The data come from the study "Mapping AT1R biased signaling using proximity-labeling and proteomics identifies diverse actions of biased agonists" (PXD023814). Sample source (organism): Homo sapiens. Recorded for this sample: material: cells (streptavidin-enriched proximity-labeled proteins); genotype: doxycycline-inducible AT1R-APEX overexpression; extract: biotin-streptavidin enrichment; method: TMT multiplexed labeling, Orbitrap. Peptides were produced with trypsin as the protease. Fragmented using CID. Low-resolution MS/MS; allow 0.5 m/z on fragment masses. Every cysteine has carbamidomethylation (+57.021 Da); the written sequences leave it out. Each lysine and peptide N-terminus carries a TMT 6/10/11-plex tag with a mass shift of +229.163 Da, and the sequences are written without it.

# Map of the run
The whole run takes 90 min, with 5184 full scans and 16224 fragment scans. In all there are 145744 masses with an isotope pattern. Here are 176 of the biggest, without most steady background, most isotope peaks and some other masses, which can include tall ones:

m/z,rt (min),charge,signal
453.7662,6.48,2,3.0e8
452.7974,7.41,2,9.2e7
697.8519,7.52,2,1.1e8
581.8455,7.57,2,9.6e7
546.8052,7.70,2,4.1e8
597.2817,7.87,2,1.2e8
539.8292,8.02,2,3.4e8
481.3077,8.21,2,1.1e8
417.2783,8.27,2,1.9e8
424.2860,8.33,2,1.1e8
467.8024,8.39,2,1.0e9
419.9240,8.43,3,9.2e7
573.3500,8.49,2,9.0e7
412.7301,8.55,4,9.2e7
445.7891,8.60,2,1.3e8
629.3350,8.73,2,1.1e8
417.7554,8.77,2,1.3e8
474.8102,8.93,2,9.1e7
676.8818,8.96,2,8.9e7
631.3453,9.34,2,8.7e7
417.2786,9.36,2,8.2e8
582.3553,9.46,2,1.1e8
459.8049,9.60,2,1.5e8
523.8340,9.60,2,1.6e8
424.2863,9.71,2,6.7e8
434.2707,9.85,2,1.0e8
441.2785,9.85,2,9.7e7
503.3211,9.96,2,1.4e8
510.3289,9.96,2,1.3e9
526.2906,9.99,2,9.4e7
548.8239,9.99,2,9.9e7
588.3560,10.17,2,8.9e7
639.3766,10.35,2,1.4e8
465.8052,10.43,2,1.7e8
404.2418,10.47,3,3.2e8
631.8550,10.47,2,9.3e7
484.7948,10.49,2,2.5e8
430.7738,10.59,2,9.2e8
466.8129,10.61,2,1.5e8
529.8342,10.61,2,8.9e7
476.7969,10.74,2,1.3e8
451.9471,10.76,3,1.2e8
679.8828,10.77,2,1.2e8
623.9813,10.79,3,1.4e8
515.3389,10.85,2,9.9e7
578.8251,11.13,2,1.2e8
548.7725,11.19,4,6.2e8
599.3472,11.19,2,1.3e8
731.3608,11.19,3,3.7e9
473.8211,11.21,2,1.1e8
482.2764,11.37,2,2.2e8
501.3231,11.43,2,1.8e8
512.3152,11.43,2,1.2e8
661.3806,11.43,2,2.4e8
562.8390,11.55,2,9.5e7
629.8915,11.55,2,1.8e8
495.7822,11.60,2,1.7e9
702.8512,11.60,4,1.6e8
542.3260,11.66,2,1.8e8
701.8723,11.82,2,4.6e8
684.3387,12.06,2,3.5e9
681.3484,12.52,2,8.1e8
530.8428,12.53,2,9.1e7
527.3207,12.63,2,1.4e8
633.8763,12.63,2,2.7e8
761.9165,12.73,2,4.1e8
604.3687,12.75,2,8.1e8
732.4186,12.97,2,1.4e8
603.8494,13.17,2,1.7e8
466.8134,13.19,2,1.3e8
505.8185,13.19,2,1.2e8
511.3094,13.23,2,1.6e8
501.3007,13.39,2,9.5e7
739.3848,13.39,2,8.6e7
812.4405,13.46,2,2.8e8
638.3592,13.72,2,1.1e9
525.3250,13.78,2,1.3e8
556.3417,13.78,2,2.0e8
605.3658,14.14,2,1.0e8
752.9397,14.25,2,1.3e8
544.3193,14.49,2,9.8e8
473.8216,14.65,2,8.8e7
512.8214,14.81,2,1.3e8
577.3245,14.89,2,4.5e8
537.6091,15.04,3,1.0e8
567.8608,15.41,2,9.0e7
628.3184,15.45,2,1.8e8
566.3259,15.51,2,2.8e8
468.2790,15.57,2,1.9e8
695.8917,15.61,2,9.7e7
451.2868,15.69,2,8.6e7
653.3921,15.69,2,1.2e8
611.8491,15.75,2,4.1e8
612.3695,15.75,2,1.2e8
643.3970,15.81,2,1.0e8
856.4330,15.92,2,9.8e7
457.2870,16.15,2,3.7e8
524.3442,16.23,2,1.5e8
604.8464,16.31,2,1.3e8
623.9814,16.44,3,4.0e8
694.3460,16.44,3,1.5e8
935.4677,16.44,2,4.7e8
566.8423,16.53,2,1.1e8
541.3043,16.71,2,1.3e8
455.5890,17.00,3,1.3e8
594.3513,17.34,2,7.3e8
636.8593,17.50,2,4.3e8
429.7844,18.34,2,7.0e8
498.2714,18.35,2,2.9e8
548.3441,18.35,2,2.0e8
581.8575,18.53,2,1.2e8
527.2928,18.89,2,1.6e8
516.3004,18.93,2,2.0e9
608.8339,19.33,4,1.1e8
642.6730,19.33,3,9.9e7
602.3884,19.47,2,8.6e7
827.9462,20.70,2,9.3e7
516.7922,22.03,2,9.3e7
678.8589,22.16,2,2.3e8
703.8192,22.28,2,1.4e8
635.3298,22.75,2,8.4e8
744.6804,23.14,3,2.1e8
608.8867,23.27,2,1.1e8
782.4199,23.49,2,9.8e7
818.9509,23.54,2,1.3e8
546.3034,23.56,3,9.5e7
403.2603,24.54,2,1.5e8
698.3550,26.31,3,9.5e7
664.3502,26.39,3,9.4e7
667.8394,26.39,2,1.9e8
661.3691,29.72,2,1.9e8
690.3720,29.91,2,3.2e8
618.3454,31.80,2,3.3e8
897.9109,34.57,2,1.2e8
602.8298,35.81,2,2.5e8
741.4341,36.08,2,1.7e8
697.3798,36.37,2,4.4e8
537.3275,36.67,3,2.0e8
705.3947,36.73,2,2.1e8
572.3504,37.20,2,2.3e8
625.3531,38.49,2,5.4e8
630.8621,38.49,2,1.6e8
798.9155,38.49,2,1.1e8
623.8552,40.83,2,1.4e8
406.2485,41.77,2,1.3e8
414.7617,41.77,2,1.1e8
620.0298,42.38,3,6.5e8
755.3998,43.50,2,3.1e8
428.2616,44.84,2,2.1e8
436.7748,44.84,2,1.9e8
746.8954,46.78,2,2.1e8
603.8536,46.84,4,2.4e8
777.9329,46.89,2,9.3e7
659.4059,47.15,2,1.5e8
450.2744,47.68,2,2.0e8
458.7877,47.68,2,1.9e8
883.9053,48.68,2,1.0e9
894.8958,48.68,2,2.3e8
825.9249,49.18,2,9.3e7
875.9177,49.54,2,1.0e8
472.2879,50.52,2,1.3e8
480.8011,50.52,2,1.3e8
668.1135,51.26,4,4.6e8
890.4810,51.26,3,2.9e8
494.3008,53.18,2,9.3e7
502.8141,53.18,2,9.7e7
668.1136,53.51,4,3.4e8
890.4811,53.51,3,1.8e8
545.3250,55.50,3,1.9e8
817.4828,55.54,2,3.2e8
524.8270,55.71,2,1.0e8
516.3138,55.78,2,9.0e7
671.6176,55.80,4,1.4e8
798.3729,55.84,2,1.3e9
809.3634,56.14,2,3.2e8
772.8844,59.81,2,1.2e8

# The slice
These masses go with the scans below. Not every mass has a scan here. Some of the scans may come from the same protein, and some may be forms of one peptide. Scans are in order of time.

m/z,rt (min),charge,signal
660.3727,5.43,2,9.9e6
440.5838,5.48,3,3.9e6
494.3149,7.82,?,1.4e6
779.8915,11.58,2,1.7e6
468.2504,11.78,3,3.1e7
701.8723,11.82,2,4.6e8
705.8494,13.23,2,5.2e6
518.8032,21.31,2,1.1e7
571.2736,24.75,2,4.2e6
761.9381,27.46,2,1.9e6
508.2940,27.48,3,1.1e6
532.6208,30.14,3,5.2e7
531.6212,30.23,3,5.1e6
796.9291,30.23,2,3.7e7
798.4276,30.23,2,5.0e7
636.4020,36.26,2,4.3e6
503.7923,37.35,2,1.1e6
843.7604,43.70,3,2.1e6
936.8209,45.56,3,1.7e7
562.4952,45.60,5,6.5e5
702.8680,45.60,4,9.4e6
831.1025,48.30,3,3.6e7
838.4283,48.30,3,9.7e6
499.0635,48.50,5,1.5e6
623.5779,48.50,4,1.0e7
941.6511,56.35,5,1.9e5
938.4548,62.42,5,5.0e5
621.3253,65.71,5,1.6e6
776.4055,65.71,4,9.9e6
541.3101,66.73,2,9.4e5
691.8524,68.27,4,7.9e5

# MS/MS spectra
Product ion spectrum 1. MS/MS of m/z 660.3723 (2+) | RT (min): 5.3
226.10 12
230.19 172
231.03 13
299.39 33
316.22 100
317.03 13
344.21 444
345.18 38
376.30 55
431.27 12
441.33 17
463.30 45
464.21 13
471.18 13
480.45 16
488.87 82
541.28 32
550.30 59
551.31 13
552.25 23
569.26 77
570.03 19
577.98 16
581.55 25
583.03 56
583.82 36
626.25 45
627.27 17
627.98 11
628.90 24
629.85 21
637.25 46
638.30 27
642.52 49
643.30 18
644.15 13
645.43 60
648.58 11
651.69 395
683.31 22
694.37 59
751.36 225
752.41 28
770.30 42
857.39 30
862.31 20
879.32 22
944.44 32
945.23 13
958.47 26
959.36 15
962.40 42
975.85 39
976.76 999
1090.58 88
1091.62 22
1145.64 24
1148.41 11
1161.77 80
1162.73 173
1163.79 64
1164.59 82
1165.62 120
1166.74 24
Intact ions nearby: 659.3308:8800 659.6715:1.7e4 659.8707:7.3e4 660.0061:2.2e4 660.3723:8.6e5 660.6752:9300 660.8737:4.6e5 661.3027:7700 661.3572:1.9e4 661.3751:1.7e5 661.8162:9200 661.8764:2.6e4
Fragment ions:
463.30 → y2
550.30 → y3
637.25 → y4
694.37 → y5
751.36 → y6
488.87 → y8^2+
344.21 → b1
569.26 → b3
626.25 → b4
683.31 → b5
770.30 → b6
857.39 → b7
944.44 → b8
958.47 → y8-H2O
552.25 → b3-NH3
316.22 → a1
541.28 → a3
651.69 → prec-H2O^2+
464.21 → y2 isotope
627.27 → b4 isotope
959.36 → y8-H2O isotope
Assignment: NPQGGSSSK [0.99]
Source protein: Insulin receptor substrate 4 (IRS4, O14654)

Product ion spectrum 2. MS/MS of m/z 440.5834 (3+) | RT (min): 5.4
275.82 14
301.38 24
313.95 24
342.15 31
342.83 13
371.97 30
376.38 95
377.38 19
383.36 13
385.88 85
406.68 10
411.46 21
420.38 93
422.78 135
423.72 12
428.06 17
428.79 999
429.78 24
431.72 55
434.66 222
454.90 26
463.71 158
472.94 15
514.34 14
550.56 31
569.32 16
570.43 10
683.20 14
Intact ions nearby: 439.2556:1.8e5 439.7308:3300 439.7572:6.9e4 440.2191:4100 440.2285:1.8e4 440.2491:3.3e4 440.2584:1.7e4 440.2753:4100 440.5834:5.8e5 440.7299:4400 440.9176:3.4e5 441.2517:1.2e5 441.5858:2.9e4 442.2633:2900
Fragment ions:
376.38 → y1
550.56 → y3
313.95 → b4^2+
342.15 → b5^2+
385.88 → b6^2+
428.79 → b7^2+
420.38 → b7-H2O^2+
463.71 → b8-H2O^2+ or y2
434.66 → prec-H2O^3+
377.38 → y1 isotope
Assignment: NPQGGSSSK [0.99]
Source protein: Insulin receptor substrate 4 (IRS4, O14654)

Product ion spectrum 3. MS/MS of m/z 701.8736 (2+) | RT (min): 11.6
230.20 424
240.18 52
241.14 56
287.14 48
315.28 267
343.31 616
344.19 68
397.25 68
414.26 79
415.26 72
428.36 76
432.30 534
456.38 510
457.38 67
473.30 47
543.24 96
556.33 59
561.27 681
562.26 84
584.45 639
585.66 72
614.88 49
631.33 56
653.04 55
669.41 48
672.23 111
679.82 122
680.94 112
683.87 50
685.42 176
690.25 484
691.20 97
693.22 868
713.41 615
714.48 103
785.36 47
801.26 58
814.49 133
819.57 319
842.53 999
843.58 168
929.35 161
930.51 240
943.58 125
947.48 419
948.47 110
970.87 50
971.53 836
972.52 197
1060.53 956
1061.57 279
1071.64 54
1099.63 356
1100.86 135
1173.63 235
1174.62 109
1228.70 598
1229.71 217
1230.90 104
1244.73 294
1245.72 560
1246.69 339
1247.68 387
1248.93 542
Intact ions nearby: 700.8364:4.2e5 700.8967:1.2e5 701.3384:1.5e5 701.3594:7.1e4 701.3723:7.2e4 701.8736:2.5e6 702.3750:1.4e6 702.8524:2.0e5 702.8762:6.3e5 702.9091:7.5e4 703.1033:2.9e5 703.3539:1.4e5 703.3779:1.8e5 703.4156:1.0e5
Fragment ions:
432.30 → y3
561.27 → y4
690.25 → y5
819.57 → y6
947.48 → y7
1060.53 → y8
343.31 → b1
456.38 → b2
584.45 → b3
713.41 → b4
842.53 → b5
971.53 → b6
1099.63 → b7
1228.70 → b8
287.14 → y2-NH3
414.26 → y3-H2O
543.24 → y4-H2O
801.26 → y6-H2O
929.35 → y7-H2O
930.51 → y7-NH3
315.28 → a1
428.36 → a2
556.33 → a3
814.49 → a5
943.58 → a6
1071.64 → a7
693.22 → prec-H2O^2+
457.38 → b2 isotope
562.26 → y4 isotope
691.20 → y5 isotope
714.48 → b4 isotope
843.58 → b5 isotope
948.47 → y7 isotope
972.52 → b6 isotope
1061.57 → y8 isotope
1229.71 → b8 isotope
Assignment: LLQEEEQER [0.99]
Source protein: Insulin receptor substrate 4 (IRS4, O14654)

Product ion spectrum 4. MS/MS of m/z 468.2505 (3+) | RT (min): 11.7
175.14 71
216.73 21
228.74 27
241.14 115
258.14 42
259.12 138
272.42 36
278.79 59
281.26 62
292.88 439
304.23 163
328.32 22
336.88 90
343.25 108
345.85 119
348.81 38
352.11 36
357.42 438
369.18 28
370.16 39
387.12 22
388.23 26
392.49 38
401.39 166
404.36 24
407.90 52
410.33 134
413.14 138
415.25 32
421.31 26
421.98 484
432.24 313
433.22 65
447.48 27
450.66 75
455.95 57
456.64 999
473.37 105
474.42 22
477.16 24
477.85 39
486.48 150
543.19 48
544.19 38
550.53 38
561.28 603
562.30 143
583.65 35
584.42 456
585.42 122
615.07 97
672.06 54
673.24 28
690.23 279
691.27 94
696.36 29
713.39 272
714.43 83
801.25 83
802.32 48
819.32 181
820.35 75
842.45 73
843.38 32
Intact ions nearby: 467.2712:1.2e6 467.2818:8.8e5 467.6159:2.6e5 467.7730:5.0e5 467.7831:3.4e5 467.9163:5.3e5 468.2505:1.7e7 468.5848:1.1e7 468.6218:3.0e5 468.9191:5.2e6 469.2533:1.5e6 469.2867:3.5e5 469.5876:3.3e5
The same neutral mass as scan 3, in a different charge state and at about the same time. The peaks in common include scan 3's b1, b3, b4, b5, y3, y4, y5 and y6.
Fragment ions:
175.14 → y1
304.23 → y2
432.24 → y3
561.28 → y4
281.26 → y4^2+
690.23 → y5
345.85 → y5^2+
819.32 → y6
410.33 → y6^2+
343.25 → b1
584.42 → b3
292.88 → b3^2+
713.39 → b4
357.42 → b4^2+
842.45 → b5
421.98 → b5^2+
486.48 → b6^2+
615.07 → b8^2+
415.25 → y3-NH3
336.88 → y5-H2O^2+
401.39 → y6-H2O^2+
433.22 → y3 isotope
562.30 → y4 isotope
585.42 → b3 isotope
691.27 → y5 isotope
714.43 → b4 isotope
820.35 → y6 isotope
843.38 → b5 isotope
Assignment: LLQEEEQER [0.99]
Source protein: Insulin receptor substrate 4 (IRS4, O14654)

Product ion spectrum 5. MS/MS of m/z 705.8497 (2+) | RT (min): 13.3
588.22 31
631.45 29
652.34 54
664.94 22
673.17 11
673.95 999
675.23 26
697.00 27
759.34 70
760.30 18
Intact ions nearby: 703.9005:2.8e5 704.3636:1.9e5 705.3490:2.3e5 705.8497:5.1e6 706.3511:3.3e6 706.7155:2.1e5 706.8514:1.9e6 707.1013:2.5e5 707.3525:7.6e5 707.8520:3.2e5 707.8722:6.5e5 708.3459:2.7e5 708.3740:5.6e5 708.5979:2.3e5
Fragment ions:
759.34 → y7
652.34 → b3
697.00 → prec-H2O^2+
760.30 → y7 isotope
Assignment: CM[+15.9949]DISLSPSR [0.45]
Source protein: Insulin receptor substrate 4 (IRS4, O14654), if the peptide is right

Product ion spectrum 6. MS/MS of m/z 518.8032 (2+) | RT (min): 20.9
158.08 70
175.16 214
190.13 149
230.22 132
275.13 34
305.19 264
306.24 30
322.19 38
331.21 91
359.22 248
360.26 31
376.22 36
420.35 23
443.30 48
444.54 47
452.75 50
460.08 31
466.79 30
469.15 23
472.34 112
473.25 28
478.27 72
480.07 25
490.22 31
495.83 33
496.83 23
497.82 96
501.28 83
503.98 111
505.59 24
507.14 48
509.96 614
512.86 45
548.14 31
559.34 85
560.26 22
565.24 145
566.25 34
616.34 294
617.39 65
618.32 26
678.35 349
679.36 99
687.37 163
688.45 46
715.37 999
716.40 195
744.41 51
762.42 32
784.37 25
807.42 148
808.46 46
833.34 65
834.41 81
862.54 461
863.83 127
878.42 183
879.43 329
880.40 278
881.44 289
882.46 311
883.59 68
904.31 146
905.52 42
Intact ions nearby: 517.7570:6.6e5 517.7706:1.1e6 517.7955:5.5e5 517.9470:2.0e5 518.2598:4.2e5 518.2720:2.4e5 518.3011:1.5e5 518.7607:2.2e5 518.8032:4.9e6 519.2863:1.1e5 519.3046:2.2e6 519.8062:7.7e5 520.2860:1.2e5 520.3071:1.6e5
Fragment ions:
175.16 → y1
322.19 → y2
478.27 → y4
565.24 → y5
678.35 → y6
359.22 → b1
472.34 → b2
559.34 → b3
616.34 → b4
715.37 → b5
862.54 → b6
158.08 → y1-NH3
305.19 → y2-NH3
331.21 → a1
509.96 → prec-H2O^2+
360.26 → b1 isotope
473.25 → b2 isotope
560.26 → b3 isotope
566.25 → y5 isotope
617.39 → b4 isotope
679.36 → y6 isotope
716.40 → b5 isotope
Assignment: ELSGVFR [0.98]
Source protein: Insulin receptor substrate 4 (IRS4, O14654)

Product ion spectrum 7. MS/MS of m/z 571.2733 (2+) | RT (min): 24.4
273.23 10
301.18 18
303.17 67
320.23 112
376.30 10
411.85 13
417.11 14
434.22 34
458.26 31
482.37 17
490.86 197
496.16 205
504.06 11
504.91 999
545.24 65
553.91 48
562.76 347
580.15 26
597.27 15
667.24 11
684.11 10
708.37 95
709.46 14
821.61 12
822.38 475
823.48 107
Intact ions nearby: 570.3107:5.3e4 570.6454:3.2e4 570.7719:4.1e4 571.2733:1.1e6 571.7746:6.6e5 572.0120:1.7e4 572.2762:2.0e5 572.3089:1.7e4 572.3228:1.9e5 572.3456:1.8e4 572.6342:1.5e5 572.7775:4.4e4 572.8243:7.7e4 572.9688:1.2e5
Fragment ions:
320.23 → y2
434.22 → y3
458.26 → b2
545.24 → b3
708.37 → b4
822.38 → b5
303.17 → y2-NH3
580.15 → y4-NH3
709.46 → b4 isotope
823.48 → b5 isotope
Assignment: EVSYNWD [0.99]
Source protein: Insulin receptor substrate 4 (IRS4, O14654)

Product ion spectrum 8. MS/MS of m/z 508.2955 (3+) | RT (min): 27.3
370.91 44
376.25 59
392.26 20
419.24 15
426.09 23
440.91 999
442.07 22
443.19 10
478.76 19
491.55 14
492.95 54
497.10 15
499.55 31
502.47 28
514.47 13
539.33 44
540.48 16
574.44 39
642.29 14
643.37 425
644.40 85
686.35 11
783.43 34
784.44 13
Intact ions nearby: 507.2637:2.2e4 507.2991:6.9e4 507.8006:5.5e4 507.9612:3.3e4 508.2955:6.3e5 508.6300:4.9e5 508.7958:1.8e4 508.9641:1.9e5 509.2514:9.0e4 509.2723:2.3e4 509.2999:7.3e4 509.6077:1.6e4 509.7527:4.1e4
Fragment ions:
376.25 → y1
539.33 → y2
783.43 → y4
392.26 → y4^2+
440.91 → y5^2+
643.37 → b5
370.91 → b6^2+
492.95 → b8^2+
574.44 → b9^2+
502.47 → prec-H2O^3+
540.48 → y2 isotope
644.40 → b5 isotope
784.44 → y4 isotope
Assignment: AAAAEPPFYK [0.99]
Source protein: Insulin receptor substrate 4 (IRS4, O14654)

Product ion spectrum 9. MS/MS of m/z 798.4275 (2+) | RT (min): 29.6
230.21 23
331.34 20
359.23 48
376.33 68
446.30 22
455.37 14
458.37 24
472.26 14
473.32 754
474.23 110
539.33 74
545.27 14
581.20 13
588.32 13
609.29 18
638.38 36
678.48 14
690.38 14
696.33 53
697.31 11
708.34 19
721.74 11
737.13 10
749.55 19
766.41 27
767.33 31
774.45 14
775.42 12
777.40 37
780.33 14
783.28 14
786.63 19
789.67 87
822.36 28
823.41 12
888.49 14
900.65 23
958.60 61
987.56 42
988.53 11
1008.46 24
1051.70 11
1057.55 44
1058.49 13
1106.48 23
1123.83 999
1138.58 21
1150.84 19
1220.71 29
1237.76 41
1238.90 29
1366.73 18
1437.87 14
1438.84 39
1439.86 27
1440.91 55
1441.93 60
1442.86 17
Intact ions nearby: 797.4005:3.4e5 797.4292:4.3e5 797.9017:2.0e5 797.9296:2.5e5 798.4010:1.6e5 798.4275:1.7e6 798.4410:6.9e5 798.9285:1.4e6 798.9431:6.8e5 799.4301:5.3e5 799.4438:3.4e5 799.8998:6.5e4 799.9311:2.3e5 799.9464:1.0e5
Fragment ions:
376.33 → y1
473.32 → y2
1138.58 → y7
1237.76 → y8
458.37 → b2
822.36 → b5
1008.46 → b6
1123.83 → b7
1106.48 → b7-NH3
331.34 → a1
789.67 → prec-H2O^2+
474.23 → y2 isotope
823.41 → b5 isotope
1238.90 → y8 isotope
Assignment: EVSYNWDPK [0.99]
Source protein: Insulin receptor substrate 4 (IRS4, O14654)

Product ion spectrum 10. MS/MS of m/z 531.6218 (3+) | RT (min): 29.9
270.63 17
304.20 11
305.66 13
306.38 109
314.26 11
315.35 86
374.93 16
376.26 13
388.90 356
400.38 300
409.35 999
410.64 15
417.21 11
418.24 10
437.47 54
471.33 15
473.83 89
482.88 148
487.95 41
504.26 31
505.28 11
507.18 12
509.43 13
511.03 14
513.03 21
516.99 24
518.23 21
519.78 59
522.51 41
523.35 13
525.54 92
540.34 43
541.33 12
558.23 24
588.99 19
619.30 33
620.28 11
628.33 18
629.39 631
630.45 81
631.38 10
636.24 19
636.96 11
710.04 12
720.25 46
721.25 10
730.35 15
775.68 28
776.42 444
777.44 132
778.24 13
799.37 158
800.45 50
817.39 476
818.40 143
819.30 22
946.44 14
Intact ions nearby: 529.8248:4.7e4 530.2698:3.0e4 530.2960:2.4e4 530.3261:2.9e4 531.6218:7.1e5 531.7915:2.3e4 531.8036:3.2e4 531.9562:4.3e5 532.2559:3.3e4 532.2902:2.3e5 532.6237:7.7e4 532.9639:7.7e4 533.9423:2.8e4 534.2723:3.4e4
Fragment ions:
504.26 → y4
619.30 → y5
720.25 → y6
817.39 → y7
409.35 → y7^2+
482.88 → y8^2+
558.23 → b4
629.39 → b5
315.35 → b5^2+
776.42 → b6
388.90 → b6^2+
437.47 → b7^2+
487.95 → b8^2+
799.37 → y7-H2O
400.38 → y7-H2O^2+
473.83 → y8-H2O^2+
540.34 → b4-H2O
525.54 → prec-H2O^3+
505.28 → y4 isotope
541.33 → b4-H2O isotope
620.28 → y5 isotope
630.45 → b5 isotope
721.25 → y6 isotope
777.44 → b6 isotope
800.45 → y7-H2O isotope
818.40 → y7 isotope
Assignment: AAVSAFPTDSLER [0.99]
Source protein: Insulin receptor substrate 4 (IRS4, O14654)

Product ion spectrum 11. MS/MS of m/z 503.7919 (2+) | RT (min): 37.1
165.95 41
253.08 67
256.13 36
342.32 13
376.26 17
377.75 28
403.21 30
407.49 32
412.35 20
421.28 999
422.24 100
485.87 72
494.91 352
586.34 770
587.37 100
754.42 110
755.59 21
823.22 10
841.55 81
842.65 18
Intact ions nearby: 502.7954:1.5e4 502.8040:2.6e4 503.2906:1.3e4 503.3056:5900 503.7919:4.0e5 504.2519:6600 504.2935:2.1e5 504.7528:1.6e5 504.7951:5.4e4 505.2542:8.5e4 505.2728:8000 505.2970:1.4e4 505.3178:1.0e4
Fragment ions:
165.95 → y1
253.08 → y2
421.28 → y4
586.34 → b4
754.42 → b6
841.55 → b7
403.21 → y4-H2O
494.91 → prec-H2O^2+
422.24 → y4 isotope
587.37 → b4 isotope
755.59 → b6 isotope
842.65 → b7 isotope
Assignment: AVSVPASF [0.75]
Source protein: Insulin receptor substrate 4 (IRS4, O14654), if the peptide is right

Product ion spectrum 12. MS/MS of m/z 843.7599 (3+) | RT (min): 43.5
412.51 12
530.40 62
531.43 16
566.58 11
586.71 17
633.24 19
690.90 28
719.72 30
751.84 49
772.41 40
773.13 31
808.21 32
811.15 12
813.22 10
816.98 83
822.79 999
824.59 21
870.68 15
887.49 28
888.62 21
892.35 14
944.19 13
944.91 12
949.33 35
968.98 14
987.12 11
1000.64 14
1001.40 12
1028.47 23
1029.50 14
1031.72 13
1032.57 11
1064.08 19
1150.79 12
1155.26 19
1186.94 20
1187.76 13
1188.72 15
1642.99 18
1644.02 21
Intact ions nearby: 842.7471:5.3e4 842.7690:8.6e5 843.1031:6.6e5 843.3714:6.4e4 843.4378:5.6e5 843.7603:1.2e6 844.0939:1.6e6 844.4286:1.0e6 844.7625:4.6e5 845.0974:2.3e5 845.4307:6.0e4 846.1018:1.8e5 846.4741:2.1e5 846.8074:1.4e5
Fragment ions:
530.40 → y3
887.49 → y6
751.84 → y11^2+
1028.47 → b8
690.90 → b11^2+
949.33 → y15-H2O^2+
531.43 → y3 isotope
888.62 → y6 isotope
1029.50 → b8 isotope
Assignment: SSPLGQNDNSEYVPM[+15.9949]LPGK with a sodium ion in place of a proton (+21.982 Da); the site is not settled [0.40]
Source protein: Insulin receptor substrate 4 (IRS4, O14654), if the peptide is right

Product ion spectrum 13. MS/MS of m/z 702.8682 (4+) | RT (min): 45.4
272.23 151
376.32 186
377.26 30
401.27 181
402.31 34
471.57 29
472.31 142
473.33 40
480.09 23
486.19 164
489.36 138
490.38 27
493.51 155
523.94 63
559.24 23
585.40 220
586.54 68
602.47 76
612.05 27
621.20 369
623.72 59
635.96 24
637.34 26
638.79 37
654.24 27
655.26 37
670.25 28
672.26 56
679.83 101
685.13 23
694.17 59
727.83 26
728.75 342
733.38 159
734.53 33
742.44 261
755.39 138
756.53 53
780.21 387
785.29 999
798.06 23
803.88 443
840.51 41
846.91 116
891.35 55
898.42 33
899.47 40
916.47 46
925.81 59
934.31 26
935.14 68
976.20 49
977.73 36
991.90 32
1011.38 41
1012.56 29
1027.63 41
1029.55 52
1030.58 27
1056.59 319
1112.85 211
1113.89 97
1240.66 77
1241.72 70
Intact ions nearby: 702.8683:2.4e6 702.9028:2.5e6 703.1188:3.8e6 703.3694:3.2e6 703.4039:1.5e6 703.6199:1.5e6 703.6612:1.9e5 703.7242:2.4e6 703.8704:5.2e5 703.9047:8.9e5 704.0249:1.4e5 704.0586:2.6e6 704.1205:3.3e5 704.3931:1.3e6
Fragment ions:
272.23 → y2
401.27 → y3
472.31 → y4
585.40 → y5
755.39 → y7
1240.66 → y11
621.20 → y11^2+
602.47 → b3
493.51 → b7^2+
635.96 → b10^2+
728.75 → b12^2+
785.29 → b13^2+
1027.63 → b17^2+
1112.85 → b19^2+
402.31 → y3 isotope
473.33 → y4 isotope
586.54 → y5 isotope
756.53 → y7 isotope
1241.72 → y11 isotope
Assignment: RESNTPAPSTQGLPDSWGIIAEPR [0.99]
Source protein: Insulin receptor substrate 4 (IRS4, O14654)

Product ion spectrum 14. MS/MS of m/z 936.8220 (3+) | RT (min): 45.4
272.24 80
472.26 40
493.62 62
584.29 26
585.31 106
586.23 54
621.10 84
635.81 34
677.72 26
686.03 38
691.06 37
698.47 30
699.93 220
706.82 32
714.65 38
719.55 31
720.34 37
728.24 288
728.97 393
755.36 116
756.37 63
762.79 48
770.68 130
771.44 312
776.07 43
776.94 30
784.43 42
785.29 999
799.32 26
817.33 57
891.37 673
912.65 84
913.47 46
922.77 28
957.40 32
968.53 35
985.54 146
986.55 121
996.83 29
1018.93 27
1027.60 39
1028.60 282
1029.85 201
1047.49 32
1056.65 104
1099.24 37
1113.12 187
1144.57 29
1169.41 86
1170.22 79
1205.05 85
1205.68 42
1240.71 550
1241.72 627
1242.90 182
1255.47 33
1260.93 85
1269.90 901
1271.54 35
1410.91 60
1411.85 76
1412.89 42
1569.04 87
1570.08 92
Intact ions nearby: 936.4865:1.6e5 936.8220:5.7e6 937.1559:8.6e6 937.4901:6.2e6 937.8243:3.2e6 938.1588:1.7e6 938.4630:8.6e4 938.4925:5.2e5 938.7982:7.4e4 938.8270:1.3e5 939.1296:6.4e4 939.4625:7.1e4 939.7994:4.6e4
Same neutral mass as scan 13, at another charge and at about the same time. Shared peaks include scan 13's b10^2+, b13^2+, b17^2+, y2, y4, y7, y11 and y11^2+.
Fragment ions:
272.24 → y2
472.26 → y4
755.36 → y7
1028.60 → y9
1240.71 → y11
621.10 → y11^2+
677.72 → y12^2+
1410.91 → y13
912.65 → y17^2+
996.83 → y19^2+
817.33 → b5
985.54 → b7
635.81 → b10^2+
699.93 → b11^2+
728.24 → b12^2+
1569.04 → b13
785.29 → b13^2+
891.37 → b15^2+
1027.60 → b17^2+
1169.41 → b20^2+
1205.05 → b21^2+
584.29 → b3-H2O
968.53 → b7-NH3
719.55 → b12-H2O^2+
776.07 → b13-H2O^2+
756.37 → y7 isotope
1570.08 → b13 isotope
Assignment: RESNTPAPSTQGLPDSWGIIAEPR [0.99]
Source protein: Insulin receptor substrate 4 (IRS4, O14654)

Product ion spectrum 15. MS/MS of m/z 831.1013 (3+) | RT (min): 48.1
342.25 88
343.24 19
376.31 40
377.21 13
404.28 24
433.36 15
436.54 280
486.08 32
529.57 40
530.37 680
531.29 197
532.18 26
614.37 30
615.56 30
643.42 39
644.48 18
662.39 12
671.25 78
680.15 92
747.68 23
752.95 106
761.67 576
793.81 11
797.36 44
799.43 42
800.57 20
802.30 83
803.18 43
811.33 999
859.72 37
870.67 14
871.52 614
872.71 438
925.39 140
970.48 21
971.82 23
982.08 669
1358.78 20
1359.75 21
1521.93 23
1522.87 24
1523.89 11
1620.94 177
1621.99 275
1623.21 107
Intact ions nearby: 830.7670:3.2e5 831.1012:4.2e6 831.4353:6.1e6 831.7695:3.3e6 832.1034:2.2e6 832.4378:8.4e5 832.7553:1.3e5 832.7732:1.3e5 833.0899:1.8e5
Fragment ions:
376.31 → y1
433.36 → y2
530.37 → y3
643.42 → y4
871.52 → y6
436.54 → y6^2+
970.48 → y7
486.08 → y7^2+
404.28 → b2
614.37 → b4
799.43 → b6
615.56 → b10^2+
1358.78 → b11
680.15 → b11^2+
761.67 → b12^2+
1620.94 → b13
811.33 → b13^2+
859.72 → b14^2+
925.39 → b15^2+
802.30 → b13-H2O^2+ or b13-NH3^2+
377.21 → y1 isotope
531.29 → y3 isotope
644.48 → y4 isotope
800.57 → b6 isotope
872.71 → y6 isotope
1359.75 → b11 isotope
Assignment: SSPLGQNDNSEYVPMLPGK [0.99]
Source protein: Insulin receptor substrate 4 (IRS4, O14654)

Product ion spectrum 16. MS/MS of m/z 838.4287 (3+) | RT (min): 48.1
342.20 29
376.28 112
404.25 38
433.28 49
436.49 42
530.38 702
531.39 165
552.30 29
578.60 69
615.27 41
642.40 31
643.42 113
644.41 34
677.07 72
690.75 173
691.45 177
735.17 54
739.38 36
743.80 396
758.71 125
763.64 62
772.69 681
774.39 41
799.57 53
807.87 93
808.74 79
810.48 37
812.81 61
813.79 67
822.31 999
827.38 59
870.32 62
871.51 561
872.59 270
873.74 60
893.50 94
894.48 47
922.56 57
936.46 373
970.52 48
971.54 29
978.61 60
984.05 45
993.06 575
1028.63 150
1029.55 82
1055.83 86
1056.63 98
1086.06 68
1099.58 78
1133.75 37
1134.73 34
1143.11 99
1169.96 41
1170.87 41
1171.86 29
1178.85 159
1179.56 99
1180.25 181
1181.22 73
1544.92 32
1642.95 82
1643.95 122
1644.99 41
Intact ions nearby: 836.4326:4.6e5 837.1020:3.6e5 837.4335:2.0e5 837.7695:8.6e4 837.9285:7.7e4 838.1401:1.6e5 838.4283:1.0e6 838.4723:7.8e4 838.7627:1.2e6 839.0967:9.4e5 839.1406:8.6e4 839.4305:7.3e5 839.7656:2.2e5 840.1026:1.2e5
Compared with scan 15, this peptide measures about 21.98 Da heavier. Recurring here: scan 15's b10^2+, y1, y2, y3, y4, y6, y6^2+ and y7. Shifted by that mass, divided by the ion's charge: that scan's b11^2+ to 690.75, b12^2+ to 772.69, b13 to 1642.95, b13^2+ to 822.31, b14^2+ to 870.32.
Fragment ions:
376.28 → y1
433.28 → y2
530.38 → y3
643.42 → y4
774.39 → y5
871.51 → y6
436.49 → y6^2+
970.52 → y7
1133.75 → y8
743.80 → y11^2+
1055.83 → y17^2+
404.25 → b2
799.57 → b6
1028.63 → b8
615.27 → b10^2+
690.75 → b11^2+
772.69 → b12^2+
1642.95 → b13
822.31 → b13^2+
870.32 → b14^2+
531.39 → y3 isotope
644.41 → y4 isotope
872.59 → y6 isotope
971.54 → y7 isotope
1029.55 → b8 isotope
Assignment: SSPLGQNDNSEYVPMLPGK with a sodium ion in place of a proton (+21.982 Da) (unlocalised) [0.90]
Source protein: Insulin receptor substrate 4 (IRS4, O14654)

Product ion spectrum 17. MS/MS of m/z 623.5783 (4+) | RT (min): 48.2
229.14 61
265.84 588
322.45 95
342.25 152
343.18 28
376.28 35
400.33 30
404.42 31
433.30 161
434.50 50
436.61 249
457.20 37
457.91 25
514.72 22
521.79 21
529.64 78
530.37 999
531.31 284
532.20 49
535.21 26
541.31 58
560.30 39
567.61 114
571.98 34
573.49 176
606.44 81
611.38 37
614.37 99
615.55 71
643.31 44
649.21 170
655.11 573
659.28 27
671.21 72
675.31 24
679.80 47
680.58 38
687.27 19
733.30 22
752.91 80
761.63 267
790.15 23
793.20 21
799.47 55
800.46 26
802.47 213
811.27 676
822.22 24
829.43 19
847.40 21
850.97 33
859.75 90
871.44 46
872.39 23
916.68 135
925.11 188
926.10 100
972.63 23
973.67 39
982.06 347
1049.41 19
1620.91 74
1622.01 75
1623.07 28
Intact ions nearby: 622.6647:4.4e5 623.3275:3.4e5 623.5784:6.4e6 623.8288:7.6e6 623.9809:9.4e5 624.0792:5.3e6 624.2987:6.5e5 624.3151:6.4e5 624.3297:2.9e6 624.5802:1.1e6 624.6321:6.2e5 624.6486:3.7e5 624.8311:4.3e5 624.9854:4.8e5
The same neutral mass as scan 15, at another charge and at about the same time. The peaks in common include scan 15's b13, b13^2+, b14^2+, b15^2+, y2, y3, y6 and y6^2+.
Fragment ions:
433.30 → y2
530.37 → y3
265.84 → y3^2+
322.45 → y4^2+
871.44 → y6
436.61 → y6^2+
567.61 → y8^2+
675.31 → y10^2+
790.15 → y12^2+
404.42 → b2
614.37 → b4
799.47 → b6
571.98 → b9^2+
679.80 → b11^2+
761.63 → b12^2+
1620.91 → b13
811.27 → b13^2+
859.75 → b14^2+
925.11 → b15^2+
606.44 → b10-H2O^2+
972.63 → b16-H2O^2+
531.31 → y3 isotope
800.46 → b6 isotope
872.39 → y6 isotope
1622.01 → b13 isotope
Assignment: SSPLGQNDNSEYVPMLPGK [0.99]
Source protein: Insulin receptor substrate 4 (IRS4, O14654)

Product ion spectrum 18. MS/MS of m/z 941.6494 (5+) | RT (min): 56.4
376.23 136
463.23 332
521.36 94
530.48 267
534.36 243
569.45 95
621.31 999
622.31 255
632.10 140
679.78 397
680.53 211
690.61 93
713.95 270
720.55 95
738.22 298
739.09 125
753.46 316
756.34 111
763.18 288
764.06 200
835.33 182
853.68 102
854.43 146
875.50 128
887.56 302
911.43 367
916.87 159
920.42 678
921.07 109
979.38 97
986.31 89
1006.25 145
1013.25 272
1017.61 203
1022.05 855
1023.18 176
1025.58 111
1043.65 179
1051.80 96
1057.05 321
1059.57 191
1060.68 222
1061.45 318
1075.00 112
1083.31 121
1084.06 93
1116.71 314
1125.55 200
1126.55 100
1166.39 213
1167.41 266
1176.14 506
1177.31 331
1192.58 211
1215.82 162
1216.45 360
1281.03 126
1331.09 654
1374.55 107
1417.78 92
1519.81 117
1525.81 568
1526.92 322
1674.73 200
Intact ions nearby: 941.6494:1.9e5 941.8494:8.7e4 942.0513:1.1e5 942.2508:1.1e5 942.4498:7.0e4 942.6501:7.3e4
Fragment ions:
376.23 → y1
463.23 → y2
534.36 → y3
621.31 → y4
720.55 → y5
1059.57 → y8
530.48 → y8^2+
679.78 → y11^2+
753.46 → y12^2+
1060.68 → y28^3+
1166.39 → b8
713.95 → b10^2+
1525.81 → b11
1125.55 → b18^2+
1176.14 → b19^2+
1281.03 → b21^2+
1331.09 → b22^2+
1374.55 → b23^2+
1417.78 → b24^2+
979.38 → y26^3+ or y16^2+
622.31 → y4 isotope
1526.92 → b11 isotope
Assignment: AFDEDEDDPYVPM[+15.9949]RPGVATPLVSSSDYM[+15.9949]PMAPQNVSASK [0.65]; alternatively AFDEDEDDPYVPM[+15.9949]RPGVATPLVSSSDYMPM[+15.9949]APQNVSASK [0.20]
Source protein: Insulin receptor substrate 4 (IRS4, O14654)

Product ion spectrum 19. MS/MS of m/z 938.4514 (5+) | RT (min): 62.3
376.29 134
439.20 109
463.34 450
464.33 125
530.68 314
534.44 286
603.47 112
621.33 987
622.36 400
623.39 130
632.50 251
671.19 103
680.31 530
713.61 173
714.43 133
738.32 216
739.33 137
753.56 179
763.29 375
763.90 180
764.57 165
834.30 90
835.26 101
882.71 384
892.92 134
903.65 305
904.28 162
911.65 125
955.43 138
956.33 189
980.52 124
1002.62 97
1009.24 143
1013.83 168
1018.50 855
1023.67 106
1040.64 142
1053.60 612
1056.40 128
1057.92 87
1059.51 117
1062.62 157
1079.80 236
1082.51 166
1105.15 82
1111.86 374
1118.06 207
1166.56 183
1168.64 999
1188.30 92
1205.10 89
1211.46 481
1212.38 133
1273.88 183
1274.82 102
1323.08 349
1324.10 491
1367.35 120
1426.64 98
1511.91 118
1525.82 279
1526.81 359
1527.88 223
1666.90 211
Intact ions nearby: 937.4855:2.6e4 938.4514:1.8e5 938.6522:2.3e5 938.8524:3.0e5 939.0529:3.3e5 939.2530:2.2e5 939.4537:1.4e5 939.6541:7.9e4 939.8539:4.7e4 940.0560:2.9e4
Fragment ions:
376.29 → y1
463.34 → y2
534.44 → y3
621.33 → y4
834.30 → y6
1059.51 → y8
530.68 → y8^2+
680.31 → y11^2+
753.56 → y12^2+
835.26 → y13^2+
1166.56 → b8
632.50 → b9^2+
1426.64 → b10
1525.82 → b11
955.43 → b14^2+
1323.08 → b22^2+
603.47 → y4-H2O
464.33 → y2 isotope
622.36 → y4 isotope
Assignment: AFDEDEDDPYVPMRPGVATPLVSSSDYM[+15.9949]PMAPQNVSASK [0.50]; alternatively AFDEDEDDPYVPMRPGVATPLVSSSDYMPM[+15.9949]APQNVSASK [0.30]; alternatively AFDEDEDDPYVPM[+15.9949]RPGVATPLVSSSDYMPMAPQNVSASK [0.10]
Source protein: Insulin receptor substrate 4 (IRS4, O14654)

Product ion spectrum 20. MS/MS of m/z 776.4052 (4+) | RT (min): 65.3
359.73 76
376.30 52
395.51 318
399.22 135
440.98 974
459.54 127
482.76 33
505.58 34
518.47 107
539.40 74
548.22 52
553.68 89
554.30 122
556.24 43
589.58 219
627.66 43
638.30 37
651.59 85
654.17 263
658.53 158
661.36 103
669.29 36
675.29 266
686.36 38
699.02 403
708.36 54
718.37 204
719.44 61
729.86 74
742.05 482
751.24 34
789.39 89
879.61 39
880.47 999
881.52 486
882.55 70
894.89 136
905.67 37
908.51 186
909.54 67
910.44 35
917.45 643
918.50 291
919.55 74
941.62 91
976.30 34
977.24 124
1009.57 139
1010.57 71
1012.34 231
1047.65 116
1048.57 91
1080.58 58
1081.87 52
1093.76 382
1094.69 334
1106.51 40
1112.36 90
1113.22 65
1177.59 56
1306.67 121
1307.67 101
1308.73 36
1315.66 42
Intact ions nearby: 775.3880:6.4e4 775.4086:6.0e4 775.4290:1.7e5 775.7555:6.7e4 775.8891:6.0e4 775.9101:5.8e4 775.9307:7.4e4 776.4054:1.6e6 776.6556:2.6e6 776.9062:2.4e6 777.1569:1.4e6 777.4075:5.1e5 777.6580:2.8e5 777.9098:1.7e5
Relative to scan 8, this peptide measures about 1579.73 Da heavier. Shared peaks include that scan's y1, y2 and y5^2+.
Fragment ions:
376.30 → y1
539.40 → y2
686.36 → y3
880.47 → y5
440.98 → y5^2+
1009.57 → y6
1080.58 → y7
894.89 → y16^2+
1093.76 → y20^2+
548.22 → b3
661.36 → b4
718.37 → b5
789.39 → b6
917.45 → b7
1315.66 → b11
658.53 → b11^2+
742.05 → b13^2+
905.67 → b17^2+
1012.34 → b20^2+
1047.65 → b21^2+
1112.36 → b22^2+
669.29 → y3-NH3
719.44 → b5 isotope
881.52 → y5 isotope
918.50 → b7 isotope
1010.57 → y6 isotope
Assignment: CGTLGAQPDGEPAALAAAAAAEPPFYK [0.90]
Source protein: Insulin receptor substrate 4 (IRS4, O14654)

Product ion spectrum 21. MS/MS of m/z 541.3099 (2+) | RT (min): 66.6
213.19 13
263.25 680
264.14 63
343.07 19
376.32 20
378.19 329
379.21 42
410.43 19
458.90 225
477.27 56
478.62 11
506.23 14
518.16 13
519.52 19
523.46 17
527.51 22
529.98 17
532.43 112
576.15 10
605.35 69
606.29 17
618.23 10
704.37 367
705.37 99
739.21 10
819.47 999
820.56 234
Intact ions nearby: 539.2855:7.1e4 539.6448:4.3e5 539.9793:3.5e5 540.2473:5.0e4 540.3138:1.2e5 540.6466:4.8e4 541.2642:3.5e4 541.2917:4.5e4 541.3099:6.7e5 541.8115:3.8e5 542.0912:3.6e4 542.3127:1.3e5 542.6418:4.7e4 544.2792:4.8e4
Fragment ions:
263.25 → y2
378.19 → y3
477.27 → y4
605.35 → b3
704.37 → b4
819.47 → b5
532.43 → prec-H2O^2+
379.21 → y3 isotope
606.29 → b3 isotope
705.37 → b4 isotope
820.56 → b5 isotope
Assignment: IYVVDPF [0.99]
Source protein: Insulin receptor substrate 4 (IRS4, O14654)

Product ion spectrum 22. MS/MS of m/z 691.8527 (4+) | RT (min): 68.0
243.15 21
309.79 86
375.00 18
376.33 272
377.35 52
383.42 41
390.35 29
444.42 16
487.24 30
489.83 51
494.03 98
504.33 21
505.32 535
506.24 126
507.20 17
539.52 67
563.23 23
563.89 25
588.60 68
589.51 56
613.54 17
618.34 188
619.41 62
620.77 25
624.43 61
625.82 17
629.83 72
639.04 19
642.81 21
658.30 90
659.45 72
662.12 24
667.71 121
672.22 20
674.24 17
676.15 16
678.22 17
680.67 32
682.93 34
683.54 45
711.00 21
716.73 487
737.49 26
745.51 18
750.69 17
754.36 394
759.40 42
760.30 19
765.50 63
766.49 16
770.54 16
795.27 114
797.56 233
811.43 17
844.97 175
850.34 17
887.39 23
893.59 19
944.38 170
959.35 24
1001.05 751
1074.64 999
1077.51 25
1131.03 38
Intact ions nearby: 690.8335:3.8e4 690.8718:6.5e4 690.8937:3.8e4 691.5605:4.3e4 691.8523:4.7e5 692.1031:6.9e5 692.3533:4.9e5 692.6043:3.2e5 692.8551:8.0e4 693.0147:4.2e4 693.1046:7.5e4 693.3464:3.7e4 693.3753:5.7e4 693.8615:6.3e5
Fragment ions:
376.33 → y1
505.32 → y2
618.34 → y3
309.79 → y3^2+
765.50 → y4
383.42 → y4^2+
504.33 → y6^2+
795.27 → y11^2+
1077.51 → b7
624.43 → b9^2+
944.38 → b14^2+
487.24 → y2-H2O
377.35 → y1 isotope
506.24 → y2 isotope
619.41 → y3 isotope
766.49 → y4 isotope
Assignment: MQVDDCVVAQNMHELFLEK [0.99]
Source protein: Insulin receptor substrate 4 (IRS4, O14654)

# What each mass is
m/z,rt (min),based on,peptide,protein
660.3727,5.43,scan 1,NPQGGSSSK,IRS4
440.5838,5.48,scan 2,NPQGGSSSK,IRS4
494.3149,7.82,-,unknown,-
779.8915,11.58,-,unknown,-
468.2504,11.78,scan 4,LLQEEEQER,IRS4
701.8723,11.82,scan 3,LLQEEEQER,IRS4
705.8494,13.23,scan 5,CM[+15.9949]DISLSPSR (only a guess),"IRS4, if the peptide is right"
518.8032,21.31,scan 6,ELSGVFR,IRS4
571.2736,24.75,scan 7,EVSYNWD,IRS4
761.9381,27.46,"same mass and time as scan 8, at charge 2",AAAAEPPFYK,IRS4
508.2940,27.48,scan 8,AAAAEPPFYK,IRS4
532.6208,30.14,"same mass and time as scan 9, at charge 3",EVSYNWDPK,IRS4
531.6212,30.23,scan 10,AAVSAFPTDSLER,IRS4
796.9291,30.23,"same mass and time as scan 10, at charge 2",AAVSAFPTDSLER,IRS4
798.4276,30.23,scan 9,EVSYNWDPK,IRS4
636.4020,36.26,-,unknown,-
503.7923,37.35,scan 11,AVSVPASF (uncertain),"IRS4, if the peptide is right"
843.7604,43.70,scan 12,SSPLGQNDNSEYVPM[+15.9949]LPGK with a sodium ion in place of a proton (+21.982 Da); the site is not settled (only a guess),"IRS4, if the peptide is right"
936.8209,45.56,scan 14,RESNTPAPSTQGLPDSWGIIAEPR,IRS4
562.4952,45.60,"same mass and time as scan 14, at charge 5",RESNTPAPSTQGLPDSWGIIAEPR,IRS4
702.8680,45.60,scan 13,RESNTPAPSTQGLPDSWGIIAEPR,IRS4
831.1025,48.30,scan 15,SSPLGQNDNSEYVPMLPGK,IRS4
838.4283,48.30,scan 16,"SSPLGQNDNSEYVPMLPGK, carrying a sodium ion in place of a proton (+21.982 Da) at an undetermined site",IRS4
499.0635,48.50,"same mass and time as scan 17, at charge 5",SSPLGQNDNSEYVPMLPGK,IRS4
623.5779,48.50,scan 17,SSPLGQNDNSEYVPMLPGK,IRS4
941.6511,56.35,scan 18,AFDEDEDDPYVPM[+15.9949]RPGVATPLVSSSDYM[+15.9949]PMAPQNVSASK (site uncertain),IRS4
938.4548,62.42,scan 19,AFDEDEDDPYVPMRPGVATPLVSSSDYM[+15.9949]PMAPQNVSASK (site uncertain),IRS4
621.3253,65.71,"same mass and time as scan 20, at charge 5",CGTLGAQPDGEPAALAAAAAAEPPFYK,IRS4
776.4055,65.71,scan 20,CGTLGAQPDGEPAALAAAAAAEPPFYK,IRS4
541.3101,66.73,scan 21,IYVVDPF,IRS4
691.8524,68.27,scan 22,MQVDDCVVAQNMHELFLEK,IRS4

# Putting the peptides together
- Scans 1, 2, 3, 4, 6, 7, 8, 9, 10, 13, 14, 15, 16, 17, 18, 19, 20, 21 and 22: 13 peptides of Insulin receptor substrate 4 (IRS4, O14654). These scans cover residues 206-232, 249-255, 309-327, 691-729, 795-803, 817-835, 844-852, 929-952, 1045-1051, 1074-1082 and 1098-1110 of its 1257 residues. Scans 5, 11 and 12 may belong here too.